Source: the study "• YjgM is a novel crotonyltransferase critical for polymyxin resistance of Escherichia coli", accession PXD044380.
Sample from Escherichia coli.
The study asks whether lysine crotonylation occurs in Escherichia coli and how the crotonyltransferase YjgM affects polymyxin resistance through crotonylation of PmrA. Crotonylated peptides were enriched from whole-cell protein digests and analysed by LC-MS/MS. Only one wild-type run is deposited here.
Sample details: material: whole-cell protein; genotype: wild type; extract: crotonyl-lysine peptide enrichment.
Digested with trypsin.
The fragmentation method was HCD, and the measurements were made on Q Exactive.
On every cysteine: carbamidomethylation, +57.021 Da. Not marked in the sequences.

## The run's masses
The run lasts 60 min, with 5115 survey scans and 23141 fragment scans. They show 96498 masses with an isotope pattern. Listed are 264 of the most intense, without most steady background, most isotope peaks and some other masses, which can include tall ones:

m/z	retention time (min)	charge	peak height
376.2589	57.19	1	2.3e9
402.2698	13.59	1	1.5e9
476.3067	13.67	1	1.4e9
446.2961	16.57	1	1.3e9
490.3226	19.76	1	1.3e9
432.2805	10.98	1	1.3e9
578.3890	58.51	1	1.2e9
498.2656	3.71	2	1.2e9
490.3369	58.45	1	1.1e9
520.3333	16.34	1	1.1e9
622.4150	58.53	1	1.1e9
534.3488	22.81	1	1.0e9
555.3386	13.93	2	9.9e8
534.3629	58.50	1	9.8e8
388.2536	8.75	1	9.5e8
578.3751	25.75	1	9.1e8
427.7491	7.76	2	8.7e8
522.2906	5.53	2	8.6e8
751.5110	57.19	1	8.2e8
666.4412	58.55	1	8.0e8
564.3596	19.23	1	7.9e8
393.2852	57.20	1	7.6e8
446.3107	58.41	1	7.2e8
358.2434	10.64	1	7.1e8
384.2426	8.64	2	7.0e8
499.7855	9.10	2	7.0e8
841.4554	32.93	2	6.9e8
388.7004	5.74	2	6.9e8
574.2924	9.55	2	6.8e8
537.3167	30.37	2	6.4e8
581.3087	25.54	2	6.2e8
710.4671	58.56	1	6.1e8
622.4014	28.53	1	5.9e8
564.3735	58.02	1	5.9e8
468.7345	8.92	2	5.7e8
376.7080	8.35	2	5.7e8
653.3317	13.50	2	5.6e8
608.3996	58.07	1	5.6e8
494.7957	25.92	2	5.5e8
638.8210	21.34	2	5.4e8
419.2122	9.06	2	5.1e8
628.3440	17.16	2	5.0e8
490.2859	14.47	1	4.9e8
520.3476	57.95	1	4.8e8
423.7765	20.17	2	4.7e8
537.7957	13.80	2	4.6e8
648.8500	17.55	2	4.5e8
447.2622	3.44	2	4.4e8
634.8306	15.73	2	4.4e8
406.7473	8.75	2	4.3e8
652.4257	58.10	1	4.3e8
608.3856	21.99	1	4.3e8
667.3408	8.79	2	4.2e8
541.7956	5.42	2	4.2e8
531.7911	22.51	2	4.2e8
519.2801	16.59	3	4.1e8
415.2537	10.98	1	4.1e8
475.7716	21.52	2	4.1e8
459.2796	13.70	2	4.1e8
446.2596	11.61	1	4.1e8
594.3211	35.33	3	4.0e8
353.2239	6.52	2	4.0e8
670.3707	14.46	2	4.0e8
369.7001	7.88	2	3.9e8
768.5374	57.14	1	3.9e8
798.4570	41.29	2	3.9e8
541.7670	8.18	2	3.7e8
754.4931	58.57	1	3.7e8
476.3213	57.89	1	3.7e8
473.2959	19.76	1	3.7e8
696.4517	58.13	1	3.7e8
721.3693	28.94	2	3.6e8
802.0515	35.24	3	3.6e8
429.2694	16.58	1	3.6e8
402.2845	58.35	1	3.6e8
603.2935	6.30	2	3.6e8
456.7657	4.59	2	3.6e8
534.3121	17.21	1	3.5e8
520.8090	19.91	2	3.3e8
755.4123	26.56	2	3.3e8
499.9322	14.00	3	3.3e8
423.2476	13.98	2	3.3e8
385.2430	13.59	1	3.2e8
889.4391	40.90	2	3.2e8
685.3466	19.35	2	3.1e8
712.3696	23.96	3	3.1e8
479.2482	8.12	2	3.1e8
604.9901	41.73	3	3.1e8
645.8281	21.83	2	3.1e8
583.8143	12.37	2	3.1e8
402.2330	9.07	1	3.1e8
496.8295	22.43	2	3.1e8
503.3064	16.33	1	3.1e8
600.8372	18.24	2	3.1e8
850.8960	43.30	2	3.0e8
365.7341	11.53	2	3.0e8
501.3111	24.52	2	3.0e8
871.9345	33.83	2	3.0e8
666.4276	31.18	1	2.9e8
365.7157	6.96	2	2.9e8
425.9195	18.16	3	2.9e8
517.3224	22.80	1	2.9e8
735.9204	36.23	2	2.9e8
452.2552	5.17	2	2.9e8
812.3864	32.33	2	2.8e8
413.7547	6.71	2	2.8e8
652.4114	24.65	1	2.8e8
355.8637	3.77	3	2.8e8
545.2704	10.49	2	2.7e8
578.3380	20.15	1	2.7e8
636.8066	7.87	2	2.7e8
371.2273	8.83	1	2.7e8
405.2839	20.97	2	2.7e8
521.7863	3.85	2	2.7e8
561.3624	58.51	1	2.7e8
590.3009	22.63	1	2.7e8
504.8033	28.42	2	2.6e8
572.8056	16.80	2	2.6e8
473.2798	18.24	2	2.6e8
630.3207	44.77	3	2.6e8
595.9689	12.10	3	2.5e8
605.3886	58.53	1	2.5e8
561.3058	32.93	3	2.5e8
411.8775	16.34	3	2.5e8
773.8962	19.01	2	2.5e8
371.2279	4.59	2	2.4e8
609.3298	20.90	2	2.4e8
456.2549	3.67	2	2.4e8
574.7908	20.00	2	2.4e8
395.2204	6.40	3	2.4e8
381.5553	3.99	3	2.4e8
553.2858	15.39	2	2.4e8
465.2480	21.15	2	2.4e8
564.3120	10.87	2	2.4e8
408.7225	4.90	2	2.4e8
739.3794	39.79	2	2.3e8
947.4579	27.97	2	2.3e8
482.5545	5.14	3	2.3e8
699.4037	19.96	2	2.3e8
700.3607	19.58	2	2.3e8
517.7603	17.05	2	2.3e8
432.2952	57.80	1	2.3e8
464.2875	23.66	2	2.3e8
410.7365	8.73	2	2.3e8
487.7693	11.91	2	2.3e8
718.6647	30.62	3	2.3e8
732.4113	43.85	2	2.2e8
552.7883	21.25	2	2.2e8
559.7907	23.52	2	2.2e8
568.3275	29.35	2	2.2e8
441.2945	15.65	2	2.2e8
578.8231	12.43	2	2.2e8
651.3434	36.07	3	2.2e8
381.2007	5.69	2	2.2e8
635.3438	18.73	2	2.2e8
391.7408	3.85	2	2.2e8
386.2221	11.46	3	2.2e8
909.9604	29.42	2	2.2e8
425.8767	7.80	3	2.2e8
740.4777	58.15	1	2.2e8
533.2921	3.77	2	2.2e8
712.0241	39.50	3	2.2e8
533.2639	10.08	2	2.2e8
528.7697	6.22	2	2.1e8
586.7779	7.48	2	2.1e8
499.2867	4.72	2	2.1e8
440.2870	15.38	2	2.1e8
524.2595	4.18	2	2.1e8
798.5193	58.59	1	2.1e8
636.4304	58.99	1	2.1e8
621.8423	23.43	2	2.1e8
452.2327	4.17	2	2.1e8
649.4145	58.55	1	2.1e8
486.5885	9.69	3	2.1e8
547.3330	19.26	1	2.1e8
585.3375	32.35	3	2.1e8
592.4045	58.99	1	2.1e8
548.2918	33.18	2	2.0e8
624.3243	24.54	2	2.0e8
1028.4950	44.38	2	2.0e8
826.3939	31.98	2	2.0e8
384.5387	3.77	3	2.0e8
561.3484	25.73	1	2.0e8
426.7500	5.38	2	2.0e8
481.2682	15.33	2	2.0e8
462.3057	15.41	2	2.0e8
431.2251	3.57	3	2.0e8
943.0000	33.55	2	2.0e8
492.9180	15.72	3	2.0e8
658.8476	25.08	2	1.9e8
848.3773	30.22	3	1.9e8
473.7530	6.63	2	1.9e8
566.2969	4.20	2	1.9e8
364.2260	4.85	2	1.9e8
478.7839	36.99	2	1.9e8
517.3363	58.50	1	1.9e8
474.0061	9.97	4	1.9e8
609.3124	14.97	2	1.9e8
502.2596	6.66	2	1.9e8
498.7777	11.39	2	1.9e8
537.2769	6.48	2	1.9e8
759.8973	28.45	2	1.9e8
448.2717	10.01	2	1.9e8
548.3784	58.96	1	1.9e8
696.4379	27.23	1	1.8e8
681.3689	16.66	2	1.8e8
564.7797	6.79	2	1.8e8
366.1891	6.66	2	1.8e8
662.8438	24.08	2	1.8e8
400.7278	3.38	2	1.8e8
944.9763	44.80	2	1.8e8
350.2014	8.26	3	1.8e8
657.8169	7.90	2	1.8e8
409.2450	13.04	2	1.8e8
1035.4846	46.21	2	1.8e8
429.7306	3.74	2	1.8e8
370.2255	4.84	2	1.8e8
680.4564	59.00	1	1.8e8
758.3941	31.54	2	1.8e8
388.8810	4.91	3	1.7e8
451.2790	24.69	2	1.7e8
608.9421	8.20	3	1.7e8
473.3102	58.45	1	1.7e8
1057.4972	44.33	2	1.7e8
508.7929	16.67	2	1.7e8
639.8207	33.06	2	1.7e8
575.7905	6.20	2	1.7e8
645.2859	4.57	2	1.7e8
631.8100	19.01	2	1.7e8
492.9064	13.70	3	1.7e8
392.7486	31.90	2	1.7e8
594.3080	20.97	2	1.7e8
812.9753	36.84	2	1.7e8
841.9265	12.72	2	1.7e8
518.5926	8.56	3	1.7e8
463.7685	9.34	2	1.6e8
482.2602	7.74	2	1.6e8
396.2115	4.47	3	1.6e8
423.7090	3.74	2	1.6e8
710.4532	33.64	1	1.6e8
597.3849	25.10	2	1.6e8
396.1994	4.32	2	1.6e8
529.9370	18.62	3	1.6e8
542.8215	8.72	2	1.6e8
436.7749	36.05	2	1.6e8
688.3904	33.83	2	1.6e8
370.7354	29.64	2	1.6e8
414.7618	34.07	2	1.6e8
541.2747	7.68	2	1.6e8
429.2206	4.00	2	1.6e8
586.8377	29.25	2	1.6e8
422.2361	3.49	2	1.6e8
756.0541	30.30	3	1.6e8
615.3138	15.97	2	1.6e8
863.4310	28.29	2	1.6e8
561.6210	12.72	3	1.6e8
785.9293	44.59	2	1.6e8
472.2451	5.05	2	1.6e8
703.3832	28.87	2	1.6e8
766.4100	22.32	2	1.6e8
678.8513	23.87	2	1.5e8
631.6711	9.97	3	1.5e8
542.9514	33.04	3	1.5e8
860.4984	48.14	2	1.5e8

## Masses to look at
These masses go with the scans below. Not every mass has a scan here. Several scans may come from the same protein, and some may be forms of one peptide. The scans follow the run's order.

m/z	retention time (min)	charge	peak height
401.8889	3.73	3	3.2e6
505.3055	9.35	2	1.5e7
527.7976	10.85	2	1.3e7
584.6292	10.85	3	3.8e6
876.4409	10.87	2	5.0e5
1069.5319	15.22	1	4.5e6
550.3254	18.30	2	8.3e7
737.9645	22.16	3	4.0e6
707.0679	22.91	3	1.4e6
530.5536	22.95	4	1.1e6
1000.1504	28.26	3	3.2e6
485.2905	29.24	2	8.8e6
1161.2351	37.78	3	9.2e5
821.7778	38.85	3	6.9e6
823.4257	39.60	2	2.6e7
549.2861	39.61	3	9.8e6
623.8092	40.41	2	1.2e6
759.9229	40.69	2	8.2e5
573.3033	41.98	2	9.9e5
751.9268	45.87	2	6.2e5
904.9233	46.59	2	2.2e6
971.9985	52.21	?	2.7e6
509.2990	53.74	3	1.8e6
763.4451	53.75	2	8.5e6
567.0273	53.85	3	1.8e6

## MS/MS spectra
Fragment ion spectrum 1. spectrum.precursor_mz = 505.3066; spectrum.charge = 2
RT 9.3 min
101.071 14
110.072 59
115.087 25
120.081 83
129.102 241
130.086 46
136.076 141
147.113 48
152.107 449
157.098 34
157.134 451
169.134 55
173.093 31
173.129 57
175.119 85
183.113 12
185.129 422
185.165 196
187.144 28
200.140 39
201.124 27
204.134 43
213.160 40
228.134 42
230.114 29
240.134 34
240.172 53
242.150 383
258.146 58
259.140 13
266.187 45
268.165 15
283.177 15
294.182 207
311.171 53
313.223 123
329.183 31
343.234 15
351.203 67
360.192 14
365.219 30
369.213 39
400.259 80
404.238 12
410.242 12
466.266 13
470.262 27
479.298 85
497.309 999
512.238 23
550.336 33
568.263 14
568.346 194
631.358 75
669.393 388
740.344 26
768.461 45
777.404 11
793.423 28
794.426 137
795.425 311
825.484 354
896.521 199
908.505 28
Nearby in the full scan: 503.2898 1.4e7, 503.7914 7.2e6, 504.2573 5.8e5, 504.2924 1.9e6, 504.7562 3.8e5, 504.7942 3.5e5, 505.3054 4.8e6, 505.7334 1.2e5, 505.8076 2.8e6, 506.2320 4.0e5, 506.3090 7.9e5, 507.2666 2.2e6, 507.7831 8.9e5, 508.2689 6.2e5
First choice: IAGVTAPK[+68.0262]GK
Certainty: probable
Next best: none found
Interpreted peaks:
| m/z | ion |
|---|---|
| 129.102 | y1-H2O |
| 130.086 | y1-NH3 |
| 147.113 | y1 |
| 157.098 | int. GV |
| 157.134 | a2 |
| 173.093 | int. TA |
| 173.129 | int. VT-CO |
| 183.113 | int. VT-H2O |
| 185.129 | b2 |
| 201.124 | int. VT |
| 204.134 | y2 |
| 228.134 | int. AGV |
| 240.134 | int. GVT-H2O |
| 242.150 | b3 |
| 258.146 | int. GVT |
| 266.187 | int. PK[+68.0262]-CO |
| 294.182 | int. PK[+68.0262] |
| 329.183 | int. AGVT |
| 351.203 | int. PK[+68.0262]G |
| 365.219 | int. APK[+68.0262] |
| 369.213 | int. VTAP |
| 400.259 | y3 |
| 404.238 | y8-H2O++ |
| 466.266 | int. TAPK[+68.0262] |
| 479.298 | y4-H2O |
| 497.309 | y4 |
| 568.346 | y5 |
| 669.393 | y6 |
| 768.461 | y7 |
| 825.484 | y8 |
| 896.521 | y9 |

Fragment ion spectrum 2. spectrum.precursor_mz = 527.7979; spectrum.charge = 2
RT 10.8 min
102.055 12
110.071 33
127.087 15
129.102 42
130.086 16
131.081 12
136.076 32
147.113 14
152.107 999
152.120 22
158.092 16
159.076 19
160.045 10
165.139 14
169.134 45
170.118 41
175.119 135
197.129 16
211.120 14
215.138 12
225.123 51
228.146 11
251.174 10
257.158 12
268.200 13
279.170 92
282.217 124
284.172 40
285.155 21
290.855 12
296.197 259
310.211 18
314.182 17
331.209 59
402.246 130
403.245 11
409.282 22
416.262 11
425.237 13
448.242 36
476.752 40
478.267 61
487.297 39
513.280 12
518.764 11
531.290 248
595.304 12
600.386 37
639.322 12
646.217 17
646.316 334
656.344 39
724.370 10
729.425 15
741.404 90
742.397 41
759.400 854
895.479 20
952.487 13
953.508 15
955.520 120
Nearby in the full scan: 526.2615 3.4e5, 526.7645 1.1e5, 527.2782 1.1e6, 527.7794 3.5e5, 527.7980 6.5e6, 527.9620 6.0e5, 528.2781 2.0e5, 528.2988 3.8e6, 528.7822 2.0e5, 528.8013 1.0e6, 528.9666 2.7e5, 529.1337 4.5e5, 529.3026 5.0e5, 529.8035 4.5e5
First choice: VK[+68.0262]LDEAGVR
Certainty: confident
Next best: none found
Interpreted peaks:
| m/z | ion |
|---|---|
| 102.055 | Imm-E |
| 158.092 | y1-NH3 |
| 175.119 | y1 |
| 257.158 | y2-NH3 |
| 268.200 | a2 |
| 279.170 | b2-NH3 |
| 282.217 | int. K[+68.0262]L-CO |
| 296.197 | b2 |
| 310.211 | int. K[+68.0262]L |
| 314.182 | y3-NH3 |
| 331.209 | y3 |
| 402.246 | y4 |
| 409.282 | b3 |
| 425.237 | int. K[+68.0262]LD |
| 478.267 | y8++ |
| 513.280 | y5-H2O |
| 531.290 | y5 |
| 646.316 | y6 |
| 759.400 | y7 |
| 955.520 | y8 |

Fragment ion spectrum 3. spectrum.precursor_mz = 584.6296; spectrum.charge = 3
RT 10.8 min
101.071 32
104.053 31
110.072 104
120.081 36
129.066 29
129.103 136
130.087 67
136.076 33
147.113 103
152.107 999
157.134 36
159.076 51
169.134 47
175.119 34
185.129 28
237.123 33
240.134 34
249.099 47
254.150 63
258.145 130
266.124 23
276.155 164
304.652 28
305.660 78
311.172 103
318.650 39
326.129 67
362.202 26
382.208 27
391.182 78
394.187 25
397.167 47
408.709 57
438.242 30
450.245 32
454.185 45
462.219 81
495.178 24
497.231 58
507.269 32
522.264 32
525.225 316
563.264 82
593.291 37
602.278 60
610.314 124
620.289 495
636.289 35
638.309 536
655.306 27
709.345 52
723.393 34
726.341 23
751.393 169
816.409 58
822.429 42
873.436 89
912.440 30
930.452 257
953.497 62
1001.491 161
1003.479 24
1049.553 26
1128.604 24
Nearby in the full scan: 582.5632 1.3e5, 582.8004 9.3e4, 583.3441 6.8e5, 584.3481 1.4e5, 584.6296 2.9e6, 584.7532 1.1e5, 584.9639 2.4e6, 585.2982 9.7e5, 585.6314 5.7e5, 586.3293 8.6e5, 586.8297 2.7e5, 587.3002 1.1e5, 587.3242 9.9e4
First choice: MGHAGAIIAGGK[+68.0262]GTADEK
Certainty: confident
Next best: none found
Interpreted peaks:
| m/z | ion |
|---|---|
| 101.071 | int. AG-CO |
| 104.053 | Imm-M |
| 110.072 | Imm-H |
| 129.066 | int. AG |
| 129.103 | y1-H2O |
| 130.087 | y1-NH3 |
| 147.113 | y1 |
| 157.134 | int. AI-CO |
| 159.076 | int. GT |
| 185.129 | int. AI |
| 254.150 | int. GK[+68.0262] |
| 258.145 | y2-H2O |
| 266.124 | int. GHA |
| 276.155 | y2 |
| 311.172 | int. GGK[+68.0262] |
| 326.129 | b3 |
| 382.208 | int. AGGK[+68.0262] |
| 391.182 | y3 |
| 397.167 | b4 |
| 408.709 | y7++ |
| 454.185 | b5 |
| 462.219 | y4 |
| 497.231 | a6 |
| 525.225 | b6 |
| 563.264 | y5 |
| 602.278 | y6-H2O |
| 610.314 | a7 |
| 620.289 | y6 |
| 638.309 | b7 |
| 723.393 | a8 |
| 751.393 | b8 |
| 816.409 | y7 |
| 822.429 | b9 |
| 873.436 | y8 |
| 912.440 | y9-H2O |
| 930.452 | y9 |
| 1001.491 | y10 |

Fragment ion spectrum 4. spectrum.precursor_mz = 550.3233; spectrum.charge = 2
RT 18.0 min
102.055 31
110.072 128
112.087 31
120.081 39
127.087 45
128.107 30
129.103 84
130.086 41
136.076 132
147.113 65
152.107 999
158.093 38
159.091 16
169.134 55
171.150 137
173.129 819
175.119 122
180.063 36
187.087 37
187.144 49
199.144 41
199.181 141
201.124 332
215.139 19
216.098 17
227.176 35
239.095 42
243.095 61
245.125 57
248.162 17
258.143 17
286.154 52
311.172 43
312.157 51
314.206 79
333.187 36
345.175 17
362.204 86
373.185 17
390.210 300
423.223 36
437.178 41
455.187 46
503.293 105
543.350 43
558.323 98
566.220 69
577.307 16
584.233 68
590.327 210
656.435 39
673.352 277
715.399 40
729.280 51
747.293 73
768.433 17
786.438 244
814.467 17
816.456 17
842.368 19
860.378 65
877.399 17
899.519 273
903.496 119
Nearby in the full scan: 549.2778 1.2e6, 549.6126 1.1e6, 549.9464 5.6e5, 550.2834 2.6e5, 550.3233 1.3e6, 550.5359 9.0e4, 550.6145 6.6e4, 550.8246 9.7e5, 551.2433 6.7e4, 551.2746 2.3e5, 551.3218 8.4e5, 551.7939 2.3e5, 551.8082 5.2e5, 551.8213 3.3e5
First choice: SILIDK[+68.0262]NTK
Certainty: confident
Next best: none found
Interpreted peaks:
| m/z | ion |
|---|---|
| 129.103 | y1-H2O |
| 130.086 | y1-NH3 |
| 147.113 | y1 |
| 173.129 | a2 |
| 201.124 | b2 |
| 248.162 | y2 |
| 314.206 | b3 |
| 345.175 | y3-NH3 |
| 362.204 | y3 |
| 558.323 | y4 |
| 673.352 | y5 |
| 786.438 | y6 |
| 899.519 | y7 |

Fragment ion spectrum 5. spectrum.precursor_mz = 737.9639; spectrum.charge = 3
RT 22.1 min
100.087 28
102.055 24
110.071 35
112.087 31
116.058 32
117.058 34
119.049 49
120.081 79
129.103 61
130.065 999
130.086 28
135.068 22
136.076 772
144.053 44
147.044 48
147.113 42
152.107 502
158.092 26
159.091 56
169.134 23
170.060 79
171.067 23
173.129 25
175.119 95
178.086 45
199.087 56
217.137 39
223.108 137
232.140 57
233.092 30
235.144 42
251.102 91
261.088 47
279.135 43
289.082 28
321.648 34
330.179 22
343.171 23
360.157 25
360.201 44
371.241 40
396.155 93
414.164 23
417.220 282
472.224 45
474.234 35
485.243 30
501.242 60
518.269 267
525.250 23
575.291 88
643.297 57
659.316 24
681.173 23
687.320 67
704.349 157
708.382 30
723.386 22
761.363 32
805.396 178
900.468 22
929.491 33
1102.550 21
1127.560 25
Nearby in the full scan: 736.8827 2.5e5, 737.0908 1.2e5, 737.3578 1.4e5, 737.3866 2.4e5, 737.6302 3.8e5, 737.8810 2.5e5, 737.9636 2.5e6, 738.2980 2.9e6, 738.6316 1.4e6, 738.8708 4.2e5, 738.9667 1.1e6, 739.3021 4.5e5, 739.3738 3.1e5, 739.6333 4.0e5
First choice: no reliable match

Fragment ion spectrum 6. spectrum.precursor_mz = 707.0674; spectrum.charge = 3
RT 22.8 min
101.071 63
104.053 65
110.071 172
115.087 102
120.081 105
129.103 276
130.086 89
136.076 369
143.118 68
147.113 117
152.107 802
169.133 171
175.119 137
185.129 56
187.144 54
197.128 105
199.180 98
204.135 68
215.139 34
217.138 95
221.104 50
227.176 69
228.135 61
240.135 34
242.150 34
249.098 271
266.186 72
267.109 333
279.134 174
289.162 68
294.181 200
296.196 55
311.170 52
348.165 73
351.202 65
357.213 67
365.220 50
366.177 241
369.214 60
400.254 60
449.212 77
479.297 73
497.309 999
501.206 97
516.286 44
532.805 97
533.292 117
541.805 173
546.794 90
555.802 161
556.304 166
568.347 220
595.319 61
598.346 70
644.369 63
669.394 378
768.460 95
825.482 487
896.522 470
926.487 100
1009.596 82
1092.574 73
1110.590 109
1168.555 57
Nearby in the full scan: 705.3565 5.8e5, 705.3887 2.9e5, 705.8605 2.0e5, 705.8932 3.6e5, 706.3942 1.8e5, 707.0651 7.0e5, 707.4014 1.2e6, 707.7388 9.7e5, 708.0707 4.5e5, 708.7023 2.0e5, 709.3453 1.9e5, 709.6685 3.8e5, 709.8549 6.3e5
Relative to scan 1, the neutral mass is about 1109.58 Da heavier. Shared peaks include scan 1's y2, y3, y4, y5, y6, y7, y8 and y9.
First choice: EHVTKPVVGYIAGVTAPK[+68.0262]GK
Certainty: confident
Next best: none found
Interpreted peaks:
| m/z | ion |
|---|---|
| 110.071 | Imm-H |
| 129.103 | y1-H2O |
| 130.086 | y1-NH3 |
| 136.076 | Imm-Y |
| 147.113 | y1 |
| 169.133 | int. PV-CO |
| 185.129 | int. IA |
| 197.128 | int. PV |
| 204.135 | y2 |
| 228.135 | int. AGV |
| 242.150 | int. IAG |
| 249.098 | b2-H2O |
| 266.186 | int. PK[+68.0262]-CO |
| 267.109 | b2 |
| 294.181 | int. PK[+68.0262] |
| 296.196 | int. PVV |
| 348.165 | b3-H2O |
| 351.202 | int. PK[+68.0262]G |
| 365.220 | int. APK[+68.0262] |
| 366.177 | b3 |
| 369.214 | int. VTAP |
| 400.254 | y3 |
| 449.212 | b4-H2O |
| 479.297 | y4-H2O |
| 497.309 | y4 |
| 546.794 | b10-H2O++ |
| 555.802 | b10++ |
| 556.304 | b10++ isotope |
| 568.347 | y5 |
| 595.319 | b5 |
| 669.394 | y6 |
| 768.460 | y7 |
| 825.482 | y8 |
| 896.522 | y9 |
| 1009.596 | y10 |
| 1092.574 | b10-H2O |
| 1110.590 | b10 |

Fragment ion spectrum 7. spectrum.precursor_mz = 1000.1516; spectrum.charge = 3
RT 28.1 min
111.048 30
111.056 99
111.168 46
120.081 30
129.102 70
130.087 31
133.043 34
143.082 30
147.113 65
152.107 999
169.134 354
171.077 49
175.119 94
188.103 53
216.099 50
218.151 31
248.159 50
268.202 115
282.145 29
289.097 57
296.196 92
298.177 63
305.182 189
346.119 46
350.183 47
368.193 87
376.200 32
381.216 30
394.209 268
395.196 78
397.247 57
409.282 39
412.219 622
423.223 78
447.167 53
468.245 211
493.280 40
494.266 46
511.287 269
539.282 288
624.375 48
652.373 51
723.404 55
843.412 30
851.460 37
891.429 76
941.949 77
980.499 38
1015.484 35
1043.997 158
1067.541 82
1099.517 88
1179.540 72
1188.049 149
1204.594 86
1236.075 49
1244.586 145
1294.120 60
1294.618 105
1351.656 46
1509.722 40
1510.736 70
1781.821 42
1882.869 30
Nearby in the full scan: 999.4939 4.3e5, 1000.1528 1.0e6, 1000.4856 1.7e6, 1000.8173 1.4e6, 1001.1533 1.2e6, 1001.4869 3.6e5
First choice: NTK[+68.0262]VICQGFTGSQGTFHSEQAIAYGTK
Certainty: confident
Next best: none found
Interpreted peaks:
| m/z | ion |
|---|---|
| 120.081 | Imm-F |
| 129.102 | y1-H2O |
| 130.087 | y1-NH3 |
| 133.043 | Imm-C(cam) |
| 147.113 | y1 |
| 188.103 | a2 |
| 216.099 | b2 |
| 248.159 | y2 |
| 268.202 | int. K[+68.0262]V-CO |
| 289.097 | int. CQ |
| 296.196 | int. K[+68.0262]V |
| 298.177 | int. TK[+68.0262] |
| 305.182 | y3 |
| 346.119 | int. CQG |
| 394.209 | b3-H2O |
| 395.196 | b3-NH3 |
| 397.247 | int. TK[+68.0262]V |
| 409.282 | int. K[+68.0262]VI |
| 412.219 | b3 |
| 468.245 | y4 |
| 493.280 | b4-H2O |
| 494.266 | b4-NH3 |
| 511.287 | b4 |
| 539.282 | y5 |
| 624.375 | b5 |
| 652.373 | y6 |
| 723.404 | y7 |
| 851.460 | y8 |
| 891.429 | y17++ |
| 941.949 | y18++ |
| 980.499 | y9 |
| 1015.484 | y19++ |
| 1043.997 | y20++ |
| 1067.541 | y10 |
| 1099.517 | b9-NH3 |
| 1179.540 | y22-NH3++ |
| 1188.049 | y22++ |
| 1204.594 | y11 |
| 1236.075 | y23-NH3++ |
| 1244.586 | y23++ |
| 1294.120 | y24++ |
| 1294.618 | y24++ isotope |
| 1351.656 | y12 |
| 1509.722 | y14 |
| 1510.736 | y14 isotope |
| 1781.821 | y17 |
| 1882.869 | y18 |

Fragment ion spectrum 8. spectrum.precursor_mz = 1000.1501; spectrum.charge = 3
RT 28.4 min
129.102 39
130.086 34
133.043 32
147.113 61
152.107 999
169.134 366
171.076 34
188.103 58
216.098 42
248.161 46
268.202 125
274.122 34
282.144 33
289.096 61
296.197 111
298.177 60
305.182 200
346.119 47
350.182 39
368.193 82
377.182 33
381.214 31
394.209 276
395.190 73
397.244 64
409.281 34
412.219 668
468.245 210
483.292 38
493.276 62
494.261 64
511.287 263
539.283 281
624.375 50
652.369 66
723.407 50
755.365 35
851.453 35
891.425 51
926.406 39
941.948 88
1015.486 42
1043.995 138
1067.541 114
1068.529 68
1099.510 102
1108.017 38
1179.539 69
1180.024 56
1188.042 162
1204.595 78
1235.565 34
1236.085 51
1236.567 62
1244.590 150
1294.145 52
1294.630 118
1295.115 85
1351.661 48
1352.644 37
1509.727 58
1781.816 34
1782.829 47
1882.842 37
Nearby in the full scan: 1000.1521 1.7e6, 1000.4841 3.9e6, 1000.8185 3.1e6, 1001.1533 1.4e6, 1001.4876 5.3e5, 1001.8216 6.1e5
The same precursor as scan 7 and at about the same time. Shared peaks include that scan's y12, y14, y17++, y18++, y19++, y20++, y22++ and y23++.
First choice: NTK[+68.0262]VICQGFTGSQGTFHSEQAIAYGTK
Certainty: confident
Next best: none found
Interpreted peaks:
| m/z | ion |
|---|---|
| 129.102 | y1-H2O |
| 130.086 | y1-NH3 |
| 133.043 | Imm-C(cam) |
| 147.113 | y1 |
| 188.103 | a2 |
| 216.098 | b2 |
| 248.161 | y2 |
| 268.202 | int. K[+68.0262]V-CO |
| 274.122 | int. IC |
| 289.096 | int. CQ |
| 296.197 | int. K[+68.0262]V |
| 298.177 | int. TK[+68.0262] |
| 305.182 | y3 |
| 346.119 | int. CQG |
| 394.209 | b3-H2O |
| 395.190 | b3-NH3 |
| 397.244 | int. TK[+68.0262]V |
| 409.281 | int. K[+68.0262]VI |
| 412.219 | b3 |
| 468.245 | y4 |
| 483.292 | a4 |
| 493.276 | b4-H2O |
| 494.261 | b4-NH3 |
| 511.287 | b4 |
| 539.283 | y5 |
| 624.375 | b5 |
| 652.369 | y6 |
| 723.407 | y7 |
| 755.365 | y14++ |
| 851.453 | y8 |
| 891.425 | y17++ |
| 941.948 | y18++ |
| 1015.486 | y19++ |
| 1043.995 | y20++ |
| 1067.541 | y10 |
| 1099.510 | b9-NH3 |
| 1108.017 | y21++ |
| 1179.539 | y22-NH3++ |
| 1188.042 | y22++ |
| 1204.595 | y11 |
| 1235.565 | y23-H2O++ |
| 1236.085 | y23-NH3++ |
| 1244.590 | y23++ |
| 1351.661 | y12 |
| 1509.727 | y14 |

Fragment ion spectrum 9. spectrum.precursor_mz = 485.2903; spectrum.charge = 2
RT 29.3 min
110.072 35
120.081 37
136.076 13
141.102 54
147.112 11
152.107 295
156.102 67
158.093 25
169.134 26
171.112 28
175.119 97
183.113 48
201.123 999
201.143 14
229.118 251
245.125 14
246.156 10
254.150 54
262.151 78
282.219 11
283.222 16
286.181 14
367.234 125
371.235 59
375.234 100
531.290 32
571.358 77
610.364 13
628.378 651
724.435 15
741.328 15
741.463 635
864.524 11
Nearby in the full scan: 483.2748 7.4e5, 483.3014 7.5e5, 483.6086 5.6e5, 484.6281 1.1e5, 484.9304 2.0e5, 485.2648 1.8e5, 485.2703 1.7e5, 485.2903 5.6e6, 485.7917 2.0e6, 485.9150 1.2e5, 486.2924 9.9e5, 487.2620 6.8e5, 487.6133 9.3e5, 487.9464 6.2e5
First choice: DILGK[+68.0262]ISR
Certainty: confident
Next best: none found
Interpreted peaks:
| m/z | ion |
|---|---|
| 158.093 | y1-NH3 |
| 171.112 | int. LG |
| 175.119 | y1 |
| 201.123 | a2 |
| 229.118 | b2 |
| 245.125 | y2-NH3 |
| 254.150 | int. GK[+68.0262] |
| 262.151 | y2 |
| 286.181 | y4++ |
| 367.234 | int. LGK[+68.0262] |
| 371.235 | y6++ |
| 375.234 | y3 |
| 571.358 | y4 |
| 610.364 | y5-H2O |
| 628.378 | y5 |
| 724.435 | y6-NH3 |
| 741.463 | y6 |

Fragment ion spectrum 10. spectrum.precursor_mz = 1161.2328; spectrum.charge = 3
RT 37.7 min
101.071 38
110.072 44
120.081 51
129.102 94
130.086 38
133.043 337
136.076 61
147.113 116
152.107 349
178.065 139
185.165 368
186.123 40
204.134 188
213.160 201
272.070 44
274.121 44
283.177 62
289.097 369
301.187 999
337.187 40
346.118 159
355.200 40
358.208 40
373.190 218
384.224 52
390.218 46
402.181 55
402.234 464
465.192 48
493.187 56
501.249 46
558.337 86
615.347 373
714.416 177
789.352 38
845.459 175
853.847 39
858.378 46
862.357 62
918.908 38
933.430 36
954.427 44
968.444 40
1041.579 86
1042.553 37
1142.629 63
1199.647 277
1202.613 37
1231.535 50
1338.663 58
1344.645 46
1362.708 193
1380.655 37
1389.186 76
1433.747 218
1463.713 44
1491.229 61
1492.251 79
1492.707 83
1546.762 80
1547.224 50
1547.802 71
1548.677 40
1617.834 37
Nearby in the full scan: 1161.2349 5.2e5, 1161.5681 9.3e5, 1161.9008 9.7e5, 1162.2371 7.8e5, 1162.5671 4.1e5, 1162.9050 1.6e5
First choice: VICQGFTGSQGTFHSEQAIAYGTK[+68.0262]MVGGVTPGK
Certainty: confident
Next best: none found
Interpreted peaks:
| m/z | ion |
|---|---|
| 101.071 | Imm-Q |
| 110.072 | Imm-H |
| 120.081 | Imm-F |
| 129.102 | y1-H2O |
| 130.086 | y1-NH3 |
| 133.043 | Imm-C(cam) |
| 136.076 | Imm-Y |
| 147.113 | y1 |
| 185.165 | a2 |
| 186.123 | y2-H2O |
| 204.134 | y2 |
| 213.160 | b2 |
| 274.121 | int. IC |
| 283.177 | y3-H2O |
| 289.097 | int. CQ |
| 301.187 | y3 |
| 337.187 | int. GTK[+68.0262]-H2O |
| 346.118 | int. CQG |
| 355.200 | int. GTK[+68.0262] |
| 373.190 | b3 |
| 384.224 | y4-H2O |
| 402.181 | int. ICQ |
| 402.234 | y4 |
| 493.187 | int. CQGF |
| 501.249 | b4 |
| 615.347 | y7 |
| 714.416 | y8 |
| 845.459 | y9 |
| 968.444 | b18++ |
| 1041.579 | y10 |
| 1142.629 | y11 |
| 1199.647 | y12 |
| 1202.613 | y23++ |
| 1338.663 | y26++ |
| 1362.708 | y13 |
| 1389.186 | y27++ |
| 1433.747 | y14 |
| 1491.229 | y29++ |

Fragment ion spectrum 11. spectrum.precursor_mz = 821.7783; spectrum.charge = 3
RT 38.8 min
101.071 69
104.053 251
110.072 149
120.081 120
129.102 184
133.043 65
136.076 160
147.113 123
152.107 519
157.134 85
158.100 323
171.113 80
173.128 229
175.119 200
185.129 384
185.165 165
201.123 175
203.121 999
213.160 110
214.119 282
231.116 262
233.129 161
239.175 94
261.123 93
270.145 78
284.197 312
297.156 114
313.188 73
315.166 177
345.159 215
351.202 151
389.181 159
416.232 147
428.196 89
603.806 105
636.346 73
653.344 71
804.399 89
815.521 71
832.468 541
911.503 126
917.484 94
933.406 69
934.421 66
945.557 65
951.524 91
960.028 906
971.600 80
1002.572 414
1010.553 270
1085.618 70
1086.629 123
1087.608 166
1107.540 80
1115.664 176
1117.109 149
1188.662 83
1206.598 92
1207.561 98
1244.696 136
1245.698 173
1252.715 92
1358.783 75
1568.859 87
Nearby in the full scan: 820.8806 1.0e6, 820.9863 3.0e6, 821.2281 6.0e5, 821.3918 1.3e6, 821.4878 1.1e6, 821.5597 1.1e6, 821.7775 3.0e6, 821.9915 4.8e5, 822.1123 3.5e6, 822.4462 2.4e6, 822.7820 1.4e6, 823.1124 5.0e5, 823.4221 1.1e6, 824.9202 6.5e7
First choice: MVGGVTPGK[+68.0262]GGTTHLGLPVFNTVR
Certainty: confident
Next best: none found
Interpreted peaks:
| m/z | ion |
|---|---|
| 104.053 | Imm-M |
| 110.072 | Imm-H |
| 120.081 | Imm-F |
| 171.113 | int. LG |
| 173.128 | int. VT-CO |
| 175.119 | y1 |
| 201.123 | int. VT |
| 203.121 | a2 |
| 214.119 | int. VGG |
| 231.116 | b2 |
| 284.197 | int. LGL |
| 297.156 | int. NTV-H2O |
| 313.188 | int. VGGV |
| 315.166 | int. NTV |
| 345.159 | b4 |
| 351.202 | int. PGK[+68.0262] |
| 636.346 | y5 |
| 832.468 | y7 |
| 911.503 | y17++ |
| 945.557 | y8 |
| 951.524 | y18-NH3++ |
| 960.028 | y18++ |
| 1002.572 | y9 |
| 1010.553 | y19++ |
| 1115.664 | y10 |
| 1117.109 | y22++ |
| 1252.715 | y11 |
| 1568.859 | y15 |

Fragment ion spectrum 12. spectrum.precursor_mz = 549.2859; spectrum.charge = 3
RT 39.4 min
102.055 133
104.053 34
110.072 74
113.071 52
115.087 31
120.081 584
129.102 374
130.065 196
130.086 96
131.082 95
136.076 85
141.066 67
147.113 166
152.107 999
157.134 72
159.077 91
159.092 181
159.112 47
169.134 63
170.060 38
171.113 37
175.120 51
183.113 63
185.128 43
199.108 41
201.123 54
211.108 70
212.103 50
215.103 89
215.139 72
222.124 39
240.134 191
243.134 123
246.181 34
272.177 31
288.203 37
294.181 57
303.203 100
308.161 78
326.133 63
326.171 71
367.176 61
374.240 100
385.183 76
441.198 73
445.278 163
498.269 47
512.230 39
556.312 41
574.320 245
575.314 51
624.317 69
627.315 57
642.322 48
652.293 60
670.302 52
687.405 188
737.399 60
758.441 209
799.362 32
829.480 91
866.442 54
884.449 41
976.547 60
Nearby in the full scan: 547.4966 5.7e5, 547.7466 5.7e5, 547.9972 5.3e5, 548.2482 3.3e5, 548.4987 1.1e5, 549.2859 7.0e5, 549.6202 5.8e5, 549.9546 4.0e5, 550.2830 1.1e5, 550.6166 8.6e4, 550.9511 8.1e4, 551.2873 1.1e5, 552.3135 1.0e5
First choice: GTADEK[+68.0262]FAALEAAGVK
Certainty: confident
Next best: none found
Interpreted peaks:
| m/z | ion |
|---|---|
| 102.055 | Imm-E |
| 120.081 | Imm-F |
| 129.102 | y1-H2O |
| 130.086 | y1-NH3 |
| 131.082 | a2 |
| 141.066 | b2-H2O |
| 147.113 | y1 |
| 152.107 | y3++ |
| 157.134 | int. AL-CO |
| 159.077 | b2 |
| 185.128 | int. AL |
| 212.103 | b3-H2O |
| 215.139 | int. LE-CO |
| 243.134 | int. LE |
| 246.181 | y2 |
| 303.203 | y3 |
| 308.161 | int. EK[+68.0262]-H2O |
| 326.171 | int. EK[+68.0262] |
| 374.240 | y4 |
| 441.198 | int. DEK[+68.0262] |
| 445.278 | y5 |
| 556.312 | y6-H2O |
| 574.320 | y6 |
| 652.293 | b6-H2O |
| 670.302 | b6 |
| 687.405 | y7 |
| 758.441 | y8 |
| 799.362 | b7-H2O |
| 829.480 | y9 |
| 976.547 | y10 |

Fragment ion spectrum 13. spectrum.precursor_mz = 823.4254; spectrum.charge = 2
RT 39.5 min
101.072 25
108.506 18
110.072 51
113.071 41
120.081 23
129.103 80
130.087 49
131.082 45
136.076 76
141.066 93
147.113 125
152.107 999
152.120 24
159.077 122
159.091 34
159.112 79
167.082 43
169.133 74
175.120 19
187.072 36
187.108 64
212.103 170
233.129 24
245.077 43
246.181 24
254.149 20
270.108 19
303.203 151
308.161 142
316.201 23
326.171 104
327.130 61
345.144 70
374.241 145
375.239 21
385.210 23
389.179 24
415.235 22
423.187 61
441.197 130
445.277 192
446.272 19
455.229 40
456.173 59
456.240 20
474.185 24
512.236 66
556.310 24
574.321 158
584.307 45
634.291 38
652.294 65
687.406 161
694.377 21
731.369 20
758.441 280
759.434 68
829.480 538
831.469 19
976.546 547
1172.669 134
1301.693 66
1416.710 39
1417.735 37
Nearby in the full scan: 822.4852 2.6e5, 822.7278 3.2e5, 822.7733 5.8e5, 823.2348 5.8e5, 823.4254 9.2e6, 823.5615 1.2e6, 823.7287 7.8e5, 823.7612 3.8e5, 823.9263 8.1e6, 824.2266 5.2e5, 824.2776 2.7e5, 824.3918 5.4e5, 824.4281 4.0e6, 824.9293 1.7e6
The same neutral mass as scan 12, in a different charge state and at about the same time. Shared peaks include scan 12's y3, y4, y5, y6, y7, y8, y9 and y10.
First choice: GTADEK[+68.0262]FAALEAAGVK
Certainty: confident
Next best: none found
Interpreted peaks:
| m/z | ion |
|---|---|
| 120.081 | Imm-F |
| 129.103 | y1-H2O |
| 130.087 | y1-NH3 |
| 131.082 | a2 |
| 141.066 | b2-H2O |
| 147.113 | y1 |
| 159.077 | b2 |
| 187.072 | int. AD |
| 212.103 | b3-H2O |
| 245.077 | int. DE |
| 246.181 | y2 |
| 303.203 | y3 |
| 308.161 | int. EK[+68.0262]-H2O |
| 326.171 | int. EK[+68.0262] |
| 327.130 | b4-H2O |
| 345.144 | b4 |
| 374.241 | y4 |
| 385.210 | int. AALE |
| 415.235 | int. K[+68.0262]FA |
| 423.187 | int. DEK[+68.0262]-H2O |
| 441.197 | int. DEK[+68.0262] |
| 445.277 | y5 |
| 456.173 | b5-H2O |
| 474.185 | b5 |
| 512.236 | int. ADEK[+68.0262] |
| 556.310 | y6-H2O |
| 574.321 | y6 |
| 652.294 | b6-H2O |
| 687.406 | y7 |
| 758.441 | y8 |
| 829.480 | y9 |
| 976.546 | y10 |
| 1172.669 | y11 |

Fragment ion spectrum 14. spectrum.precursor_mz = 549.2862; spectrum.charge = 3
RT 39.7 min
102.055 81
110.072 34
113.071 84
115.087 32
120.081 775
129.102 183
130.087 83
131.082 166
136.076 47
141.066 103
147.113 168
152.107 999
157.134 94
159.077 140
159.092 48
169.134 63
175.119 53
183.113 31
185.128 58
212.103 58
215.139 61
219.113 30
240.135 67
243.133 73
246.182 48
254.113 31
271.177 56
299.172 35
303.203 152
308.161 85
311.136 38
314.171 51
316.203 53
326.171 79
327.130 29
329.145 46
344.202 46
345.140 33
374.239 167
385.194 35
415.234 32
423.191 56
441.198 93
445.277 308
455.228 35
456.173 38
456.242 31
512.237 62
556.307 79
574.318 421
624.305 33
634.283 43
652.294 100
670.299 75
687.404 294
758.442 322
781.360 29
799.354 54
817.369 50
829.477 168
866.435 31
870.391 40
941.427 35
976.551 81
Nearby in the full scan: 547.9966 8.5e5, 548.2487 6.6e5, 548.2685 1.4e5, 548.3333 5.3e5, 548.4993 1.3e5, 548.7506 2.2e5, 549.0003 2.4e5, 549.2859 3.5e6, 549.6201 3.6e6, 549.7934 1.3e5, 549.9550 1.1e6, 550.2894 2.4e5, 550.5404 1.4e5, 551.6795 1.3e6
Same neutral mass as scan 13, at another charge and at about the same time. The peaks in common include that scan's y3, y4, y5, y6, y7, y8, y9 and y10.
First choice: GTADEK[+68.0262]FAALEAAGVK
Certainty: confident
Next best: none found
Interpreted peaks:
| m/z | ion |
|---|---|
| 102.055 | Imm-E |
| 120.081 | Imm-F |
| 129.102 | y1-H2O |
| 130.087 | y1-NH3 |
| 131.082 | a2 |
| 141.066 | b2-H2O |
| 147.113 | y1 |
| 152.107 | y3++ |
| 157.134 | int. AL-CO |
| 159.077 | b2 |
| 185.128 | int. AL |
| 212.103 | b3-H2O |
| 215.139 | int. LE-CO |
| 219.113 | int. FA |
| 243.133 | int. LE |
| 246.182 | y2 |
| 299.172 | int. AAGV |
| 303.203 | y3 |
| 308.161 | int. EK[+68.0262]-H2O |
| 314.171 | int. ALE |
| 326.171 | int. EK[+68.0262] |
| 327.130 | b4-H2O |
| 329.145 | int. EAAG |
| 344.202 | y7++ |
| 345.140 | b4 |
| 374.239 | y4 |
| 415.234 | int. K[+68.0262]FA |
| 423.191 | int. DEK[+68.0262]-H2O |
| 441.198 | int. DEK[+68.0262] |
| 445.277 | y5 |
| 456.173 | b5-H2O |
| 512.237 | int. ADEK[+68.0262] |
| 556.307 | y6-H2O |
| 574.318 | y6 |
| 652.294 | b6-H2O |
| 670.299 | b6 |
| 687.404 | y7 |
| 758.442 | y8 |
| 799.354 | b7-H2O |
| 817.369 | b7 |
| 829.477 | y9 |
| 870.391 | b8-H2O |
| 941.427 | b9-H2O |
| 976.551 | y10 |

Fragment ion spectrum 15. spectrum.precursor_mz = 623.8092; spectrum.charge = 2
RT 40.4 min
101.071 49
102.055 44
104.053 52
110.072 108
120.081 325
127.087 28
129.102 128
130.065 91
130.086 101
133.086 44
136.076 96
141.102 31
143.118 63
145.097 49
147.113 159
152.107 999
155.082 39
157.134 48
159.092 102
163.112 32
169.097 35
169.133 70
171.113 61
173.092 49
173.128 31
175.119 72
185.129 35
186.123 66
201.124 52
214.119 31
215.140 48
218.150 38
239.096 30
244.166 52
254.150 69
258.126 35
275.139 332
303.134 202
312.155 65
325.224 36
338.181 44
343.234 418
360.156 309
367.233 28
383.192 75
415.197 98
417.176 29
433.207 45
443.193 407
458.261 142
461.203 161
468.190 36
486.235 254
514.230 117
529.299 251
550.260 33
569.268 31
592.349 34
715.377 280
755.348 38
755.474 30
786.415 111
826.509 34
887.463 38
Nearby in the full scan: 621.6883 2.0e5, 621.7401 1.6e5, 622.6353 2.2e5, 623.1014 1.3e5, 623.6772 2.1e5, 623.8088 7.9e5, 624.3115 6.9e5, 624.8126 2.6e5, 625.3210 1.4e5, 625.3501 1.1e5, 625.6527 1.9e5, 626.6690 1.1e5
First choice: no confident match

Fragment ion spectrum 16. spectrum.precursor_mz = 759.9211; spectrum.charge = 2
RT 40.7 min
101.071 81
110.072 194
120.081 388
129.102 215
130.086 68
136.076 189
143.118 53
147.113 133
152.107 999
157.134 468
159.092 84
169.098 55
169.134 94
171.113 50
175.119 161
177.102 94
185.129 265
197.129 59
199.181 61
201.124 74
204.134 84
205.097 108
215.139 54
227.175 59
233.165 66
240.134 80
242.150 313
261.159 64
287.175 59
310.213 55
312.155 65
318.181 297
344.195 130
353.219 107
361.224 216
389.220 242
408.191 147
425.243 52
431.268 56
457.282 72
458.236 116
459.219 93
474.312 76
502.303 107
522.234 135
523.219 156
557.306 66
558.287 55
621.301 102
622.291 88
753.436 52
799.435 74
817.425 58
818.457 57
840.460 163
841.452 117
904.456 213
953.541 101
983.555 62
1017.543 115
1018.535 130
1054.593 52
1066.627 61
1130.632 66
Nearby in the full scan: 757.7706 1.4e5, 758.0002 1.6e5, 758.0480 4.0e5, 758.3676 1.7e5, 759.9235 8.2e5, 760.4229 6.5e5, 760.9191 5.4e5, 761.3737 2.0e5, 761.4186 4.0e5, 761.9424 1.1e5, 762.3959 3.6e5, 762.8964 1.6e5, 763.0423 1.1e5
First choice: AIGFLLSK[+68.0262]VNGM[+15.9949]GK
Certainty: confident
Next best: none found
Interpreted peaks:
| m/z | ion |
|---|---|
| 120.081 | Imm-F |
| 129.102 | y1-H2O |
| 130.086 | y1-NH3 |
| 147.113 | y1 |
| 157.134 | a2 |
| 185.129 | b2 |
| 204.134 | y2 |
| 242.150 | b3 |
| 318.181 | int. IGF |
| 344.195 | y4-CH4SO |
| 361.224 | a4 |
| 389.220 | b4 |
| 408.191 | y4 |
| 431.268 | int. IGFL |
| 458.236 | y5-CH4SO |
| 502.303 | b5 |
| 522.234 | y5 |
| 557.306 | y10-NH3++ |
| 621.301 | y6 |
| 817.425 | y7 |
| 840.460 | y8-CH4SO |
| 904.456 | y8 |
| 953.541 | y9-CH4SO |
| 1017.543 | y9 |
| 1066.627 | y10-CH4SO |
| 1130.632 | y10 |

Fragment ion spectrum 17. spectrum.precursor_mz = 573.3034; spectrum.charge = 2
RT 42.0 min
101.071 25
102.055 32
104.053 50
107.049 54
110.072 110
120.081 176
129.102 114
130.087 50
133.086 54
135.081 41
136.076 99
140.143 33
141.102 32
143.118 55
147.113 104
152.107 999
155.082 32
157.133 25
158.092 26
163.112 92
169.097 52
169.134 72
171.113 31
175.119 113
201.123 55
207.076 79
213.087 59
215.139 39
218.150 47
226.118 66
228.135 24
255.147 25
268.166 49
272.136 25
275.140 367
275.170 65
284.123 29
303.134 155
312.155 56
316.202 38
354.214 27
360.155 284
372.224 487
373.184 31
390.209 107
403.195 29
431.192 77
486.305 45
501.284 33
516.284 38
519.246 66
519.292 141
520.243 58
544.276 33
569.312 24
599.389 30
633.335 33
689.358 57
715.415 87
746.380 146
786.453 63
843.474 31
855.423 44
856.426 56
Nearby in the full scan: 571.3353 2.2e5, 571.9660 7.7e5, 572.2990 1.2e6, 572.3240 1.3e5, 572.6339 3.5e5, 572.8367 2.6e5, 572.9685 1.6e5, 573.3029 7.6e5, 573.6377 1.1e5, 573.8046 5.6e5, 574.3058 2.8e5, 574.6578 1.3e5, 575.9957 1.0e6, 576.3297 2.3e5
First choice: [+42.0106]-M[+15.9949]IQK[+68.0262]DKTR
Certainty: probable
Next best: none found
Interpreted peaks:
| m/z | ion |
|---|---|
| 101.071 | Imm-Q |
| 104.053 | Imm-M |
| 158.092 | y1-NH3 |
| 175.119 | y1 |
| 275.140 | a2 |
| 303.134 | b2 |
| 403.195 | a3 |
| 431.192 | b3 |
| 501.284 | y4-H2O |
| 519.292 | y4 |
| 715.415 | y5 |
| 843.474 | y6 |

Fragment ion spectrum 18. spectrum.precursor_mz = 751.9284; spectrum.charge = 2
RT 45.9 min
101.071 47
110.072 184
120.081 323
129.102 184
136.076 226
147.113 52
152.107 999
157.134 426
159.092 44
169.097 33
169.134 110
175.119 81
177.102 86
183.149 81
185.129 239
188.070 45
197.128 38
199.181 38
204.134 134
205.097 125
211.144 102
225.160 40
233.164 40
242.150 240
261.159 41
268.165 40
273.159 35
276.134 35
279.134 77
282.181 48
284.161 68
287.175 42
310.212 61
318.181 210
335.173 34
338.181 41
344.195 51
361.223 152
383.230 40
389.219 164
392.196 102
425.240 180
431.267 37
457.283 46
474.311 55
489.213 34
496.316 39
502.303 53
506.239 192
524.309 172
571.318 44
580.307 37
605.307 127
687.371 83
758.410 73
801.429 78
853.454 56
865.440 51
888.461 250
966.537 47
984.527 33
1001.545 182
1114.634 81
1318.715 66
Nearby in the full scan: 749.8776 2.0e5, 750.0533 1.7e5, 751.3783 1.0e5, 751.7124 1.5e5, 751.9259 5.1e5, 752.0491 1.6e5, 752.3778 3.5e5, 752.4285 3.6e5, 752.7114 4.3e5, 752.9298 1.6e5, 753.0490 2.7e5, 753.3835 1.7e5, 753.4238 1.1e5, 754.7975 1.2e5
Against scan 16, this peptide measures about 15.99 Da lighter. Recurring here: that scan's b2, b3, b4, b5, y1 and y2. Shifted by that mass: scan 16's y4 to 392.196, y5 to 506.239, y6 to 605.307, y7 to 801.429, y8 to 888.461.
First choice: AIGFLLSK[+68.0262]VNGMGK
Certainty: probable
Next best: none found
Interpreted peaks:
| m/z | ion |
|---|---|
| 120.081 | Imm-F |
| 129.102 | y1-H2O |
| 147.113 | y1 |
| 157.134 | a2 |
| 185.129 | b2 |
| 204.134 | y2 |
| 242.150 | b3 |
| 318.181 | int. IGF |
| 335.173 | y3 |
| 361.223 | a4 |
| 383.230 | int. SK[+68.0262]V |
| 389.219 | b4 |
| 392.196 | y4 |
| 431.267 | int. IGFL |
| 474.311 | a5 |
| 489.213 | y5-NH3 |
| 496.316 | int. LSK[+68.0262]V |
| 502.303 | b5 |
| 506.239 | y5 |
| 605.307 | y6 |
| 801.429 | y7 |
| 888.461 | y8 |
| 984.527 | y9-NH3 |
| 1001.545 | y9 |
| 1114.634 | y10 |
| 1318.715 | y12 |

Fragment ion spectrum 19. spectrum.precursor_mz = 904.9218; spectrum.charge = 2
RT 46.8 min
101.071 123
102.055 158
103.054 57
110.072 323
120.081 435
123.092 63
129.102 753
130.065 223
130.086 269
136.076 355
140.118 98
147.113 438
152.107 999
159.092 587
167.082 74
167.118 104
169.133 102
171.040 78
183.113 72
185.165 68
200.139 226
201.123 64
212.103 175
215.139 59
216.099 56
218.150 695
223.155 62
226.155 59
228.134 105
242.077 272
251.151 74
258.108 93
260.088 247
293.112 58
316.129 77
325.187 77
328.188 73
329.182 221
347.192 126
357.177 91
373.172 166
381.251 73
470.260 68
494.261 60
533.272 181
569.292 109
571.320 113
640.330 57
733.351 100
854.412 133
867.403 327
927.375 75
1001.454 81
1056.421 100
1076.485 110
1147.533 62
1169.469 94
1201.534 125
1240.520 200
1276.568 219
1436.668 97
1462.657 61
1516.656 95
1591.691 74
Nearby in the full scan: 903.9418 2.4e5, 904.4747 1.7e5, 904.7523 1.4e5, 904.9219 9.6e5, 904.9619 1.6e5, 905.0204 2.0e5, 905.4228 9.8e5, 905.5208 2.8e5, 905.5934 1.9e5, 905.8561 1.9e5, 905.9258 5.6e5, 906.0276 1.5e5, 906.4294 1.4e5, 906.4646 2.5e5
First choice: no confident match

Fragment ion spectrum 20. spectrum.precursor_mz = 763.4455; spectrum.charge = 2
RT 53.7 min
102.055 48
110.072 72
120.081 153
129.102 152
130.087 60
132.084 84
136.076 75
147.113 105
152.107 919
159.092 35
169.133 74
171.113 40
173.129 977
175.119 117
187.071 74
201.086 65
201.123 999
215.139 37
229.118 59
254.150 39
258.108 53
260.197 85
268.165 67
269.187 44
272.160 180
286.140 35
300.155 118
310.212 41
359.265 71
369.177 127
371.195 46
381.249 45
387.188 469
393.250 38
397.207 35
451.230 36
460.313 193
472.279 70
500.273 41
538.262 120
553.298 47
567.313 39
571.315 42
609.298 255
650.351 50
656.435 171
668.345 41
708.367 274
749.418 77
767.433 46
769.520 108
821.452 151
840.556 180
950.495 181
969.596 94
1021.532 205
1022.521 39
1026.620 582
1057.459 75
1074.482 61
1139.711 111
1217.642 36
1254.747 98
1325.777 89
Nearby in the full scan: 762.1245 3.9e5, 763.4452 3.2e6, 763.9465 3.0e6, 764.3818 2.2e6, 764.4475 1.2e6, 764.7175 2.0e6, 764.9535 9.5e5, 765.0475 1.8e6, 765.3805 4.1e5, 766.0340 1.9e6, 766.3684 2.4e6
First choice: SLADIGEALK[+68.0262]TVLK
Certainty: confident
Next best: none found
Interpreted peaks:
| m/z | ion |
|---|---|
| 102.055 | Imm-E |
| 129.102 | y1-H2O |
| 130.087 | y1-NH3 |
| 147.113 | y1 |
| 171.113 | int. IG |
| 173.129 | a2 |
| 187.071 | int. AD |
| 201.086 | int. EA |
| 201.123 | b2 |
| 229.118 | int. DI |
| 254.150 | b3-H2O |
| 258.108 | int. GEA |
| 260.197 | y2 |
| 272.160 | b3 |
| 286.140 | int. DIG |
| 300.155 | int. LAD |
| 310.212 | int. LK[+68.0262] |
| 359.265 | y3 |
| 369.177 | b4-H2O |
| 371.195 | int. IGEA |
| 381.249 | int. ALK[+68.0262] |
| 387.188 | b4 |
| 460.313 | y4 |
| 472.279 | a5 |
| 500.273 | b5 |
| 656.435 | y5 |
| 769.520 | y6 |
| 840.556 | y7 |
| 969.596 | y8 |
| 1026.620 | y9 |
| 1139.711 | y10 |
| 1325.777 | y12 |

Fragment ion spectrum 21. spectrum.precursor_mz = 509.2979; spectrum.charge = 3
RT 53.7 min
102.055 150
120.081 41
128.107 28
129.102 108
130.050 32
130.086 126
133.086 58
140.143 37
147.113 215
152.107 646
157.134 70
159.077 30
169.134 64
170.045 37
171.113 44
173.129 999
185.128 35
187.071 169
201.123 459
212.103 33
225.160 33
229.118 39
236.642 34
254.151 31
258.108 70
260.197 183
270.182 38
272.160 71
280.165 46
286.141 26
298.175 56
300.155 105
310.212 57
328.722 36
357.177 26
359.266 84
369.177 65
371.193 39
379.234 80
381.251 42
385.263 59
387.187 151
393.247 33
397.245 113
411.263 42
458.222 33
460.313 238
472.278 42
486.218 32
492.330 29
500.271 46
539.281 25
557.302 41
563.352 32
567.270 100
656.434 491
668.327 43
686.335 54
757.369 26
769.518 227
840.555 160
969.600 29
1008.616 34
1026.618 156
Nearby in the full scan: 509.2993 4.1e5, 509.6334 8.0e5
Same neutral mass as scan 20, in a different charge state and at about the same time. The peaks in common include that scan's y2, y3, y4, y5, y6, y7, y8 and y9.
First choice: SLADIGEALK[+68.0262]TVLK
Certainty: confident
Next best: none found
Interpreted peaks:
| m/z | ion |
|---|---|
| 102.055 | Imm-E |
| 129.102 | y1-H2O |
| 130.086 | y1-NH3 |
| 147.113 | y1 |
| 157.134 | int. LA-CO |
| 159.077 | int. AD-CO |
| 171.113 | int. IG |
| 173.129 | a2 |
| 185.128 | int. LA |
| 187.071 | int. AD |
| 201.123 | b2 |
| 229.118 | int. DI |
| 254.151 | b3-H2O |
| 258.108 | int. GEA |
| 260.197 | y2 |
| 270.182 | int. K[+68.0262]T-CO |
| 272.160 | b3 |
| 280.165 | int. K[+68.0262]T-H2O |
| 286.141 | int. DIG |
| 298.175 | int. K[+68.0262]T |
| 300.155 | int. LAD |
| 310.212 | int. LK[+68.0262] |
| 328.722 | y5++ |
| 357.177 | int. ADIG |
| 359.266 | y3 |
| 369.177 | b4-H2O |
| 371.193 | int. IGEA |
| 379.234 | int. K[+68.0262]TV-H2O |
| 381.251 | int. ALK[+68.0262] |
| 385.263 | y6++ |
| 387.187 | b4 |
| 393.247 | int. LK[+68.0262]T-H2O |
| 397.245 | int. K[+68.0262]TV |
| 411.263 | int. LK[+68.0262]T |
| 460.313 | y4 |
| 472.278 | a5 |
| 500.271 | b5 |
| 539.281 | b6-H2O |
| 656.434 | y5 |
| 668.327 | b7-H2O |
| 686.335 | b7 |
| 757.369 | b8 |
| 769.518 | y6 |
| 840.555 | y7 |
| 969.600 | y8 |
| 1008.616 | y9-H2O |
| 1026.618 | y9 |

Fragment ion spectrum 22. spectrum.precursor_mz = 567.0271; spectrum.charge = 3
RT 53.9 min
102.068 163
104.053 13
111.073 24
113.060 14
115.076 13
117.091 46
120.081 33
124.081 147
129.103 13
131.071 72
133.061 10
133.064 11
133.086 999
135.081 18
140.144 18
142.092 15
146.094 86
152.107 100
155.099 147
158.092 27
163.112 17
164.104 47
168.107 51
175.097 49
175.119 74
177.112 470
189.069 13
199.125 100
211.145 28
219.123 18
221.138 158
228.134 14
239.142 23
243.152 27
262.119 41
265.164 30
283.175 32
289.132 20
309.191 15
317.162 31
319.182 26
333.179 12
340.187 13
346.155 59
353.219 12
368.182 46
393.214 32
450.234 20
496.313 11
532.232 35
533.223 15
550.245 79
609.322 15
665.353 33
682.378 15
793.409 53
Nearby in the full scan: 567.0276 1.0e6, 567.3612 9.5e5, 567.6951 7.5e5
First choice: none found

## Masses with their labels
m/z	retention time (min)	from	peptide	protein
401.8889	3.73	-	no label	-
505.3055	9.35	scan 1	IAGVTAPK[+68.0262]GK	sucD
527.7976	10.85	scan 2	VK[+68.0262]LDEAGVR	sucD
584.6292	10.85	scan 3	MGHAGAIIAGGK[+68.0262]GTADEK	sucD
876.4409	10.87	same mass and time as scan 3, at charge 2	MGHAGAIIAGGK[+68.0262]GTADEK	sucD
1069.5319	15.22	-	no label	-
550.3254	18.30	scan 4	SILIDK[+68.0262]NTK	sucD
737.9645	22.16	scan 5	no label	-
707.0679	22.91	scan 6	EHVTKPVVGYIAGVTAPK[+68.0262]GK	sucD
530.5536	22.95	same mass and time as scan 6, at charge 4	EHVTKPVVGYIAGVTAPK[+68.0262]GK	sucD
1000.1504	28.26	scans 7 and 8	NTK[+68.0262]VICQGFTGSQGTFHSEQAIAYGTK	sucD
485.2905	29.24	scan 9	DILGK[+68.0262]ISR	nupC
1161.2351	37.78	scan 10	VICQGFTGSQGTFHSEQAIAYGTK[+68.0262]MVGGVTPGK	sucD
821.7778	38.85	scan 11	MVGGVTPGK[+68.0262]GGTTHLGLPVFNTVR	sucD
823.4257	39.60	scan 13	GTADEK[+68.0262]FAALEAAGVK	sucD
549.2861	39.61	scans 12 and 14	GTADEK[+68.0262]FAALEAAGVK	sucD
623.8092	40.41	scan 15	no label	-
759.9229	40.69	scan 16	AIGFLLSK[+68.0262]VNGM[+15.9949]GK	nupC
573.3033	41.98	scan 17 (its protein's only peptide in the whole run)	[+42.0106]-M[+15.9949]IQK[+68.0262]DKTR	RpiR family transcriptional regulator (A0A9Q7ECE0) (rests on one peptide)
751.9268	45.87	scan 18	AIGFLLSK[+68.0262]VNGMGK	nupC
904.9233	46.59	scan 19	no label	-
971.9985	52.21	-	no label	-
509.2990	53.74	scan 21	SLADIGEALK[+68.0262]TVLK	sucD
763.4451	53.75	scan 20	SLADIGEALK[+68.0262]TVLK	sucD
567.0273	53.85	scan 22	no label	-

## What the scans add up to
- Scans 1, 2, 3, 4, 6, 7, 8, 10, 11, 12, 13, 14, 20 and 21: 10 peptides of Succinate--CoA ligase [ADP-forming] subunit alpha (sucD, P0AGF1). These scans cover residues 2-58, 110-118, 224-243, 245-272 and 276-289 of its 289 residues.
- Scans 9, 16 and 18: 2 peptides of Nucleoside permease NupC (nupC, P0AFF2). These scans cover residues 120-133 and 156-163 of its 400 residues.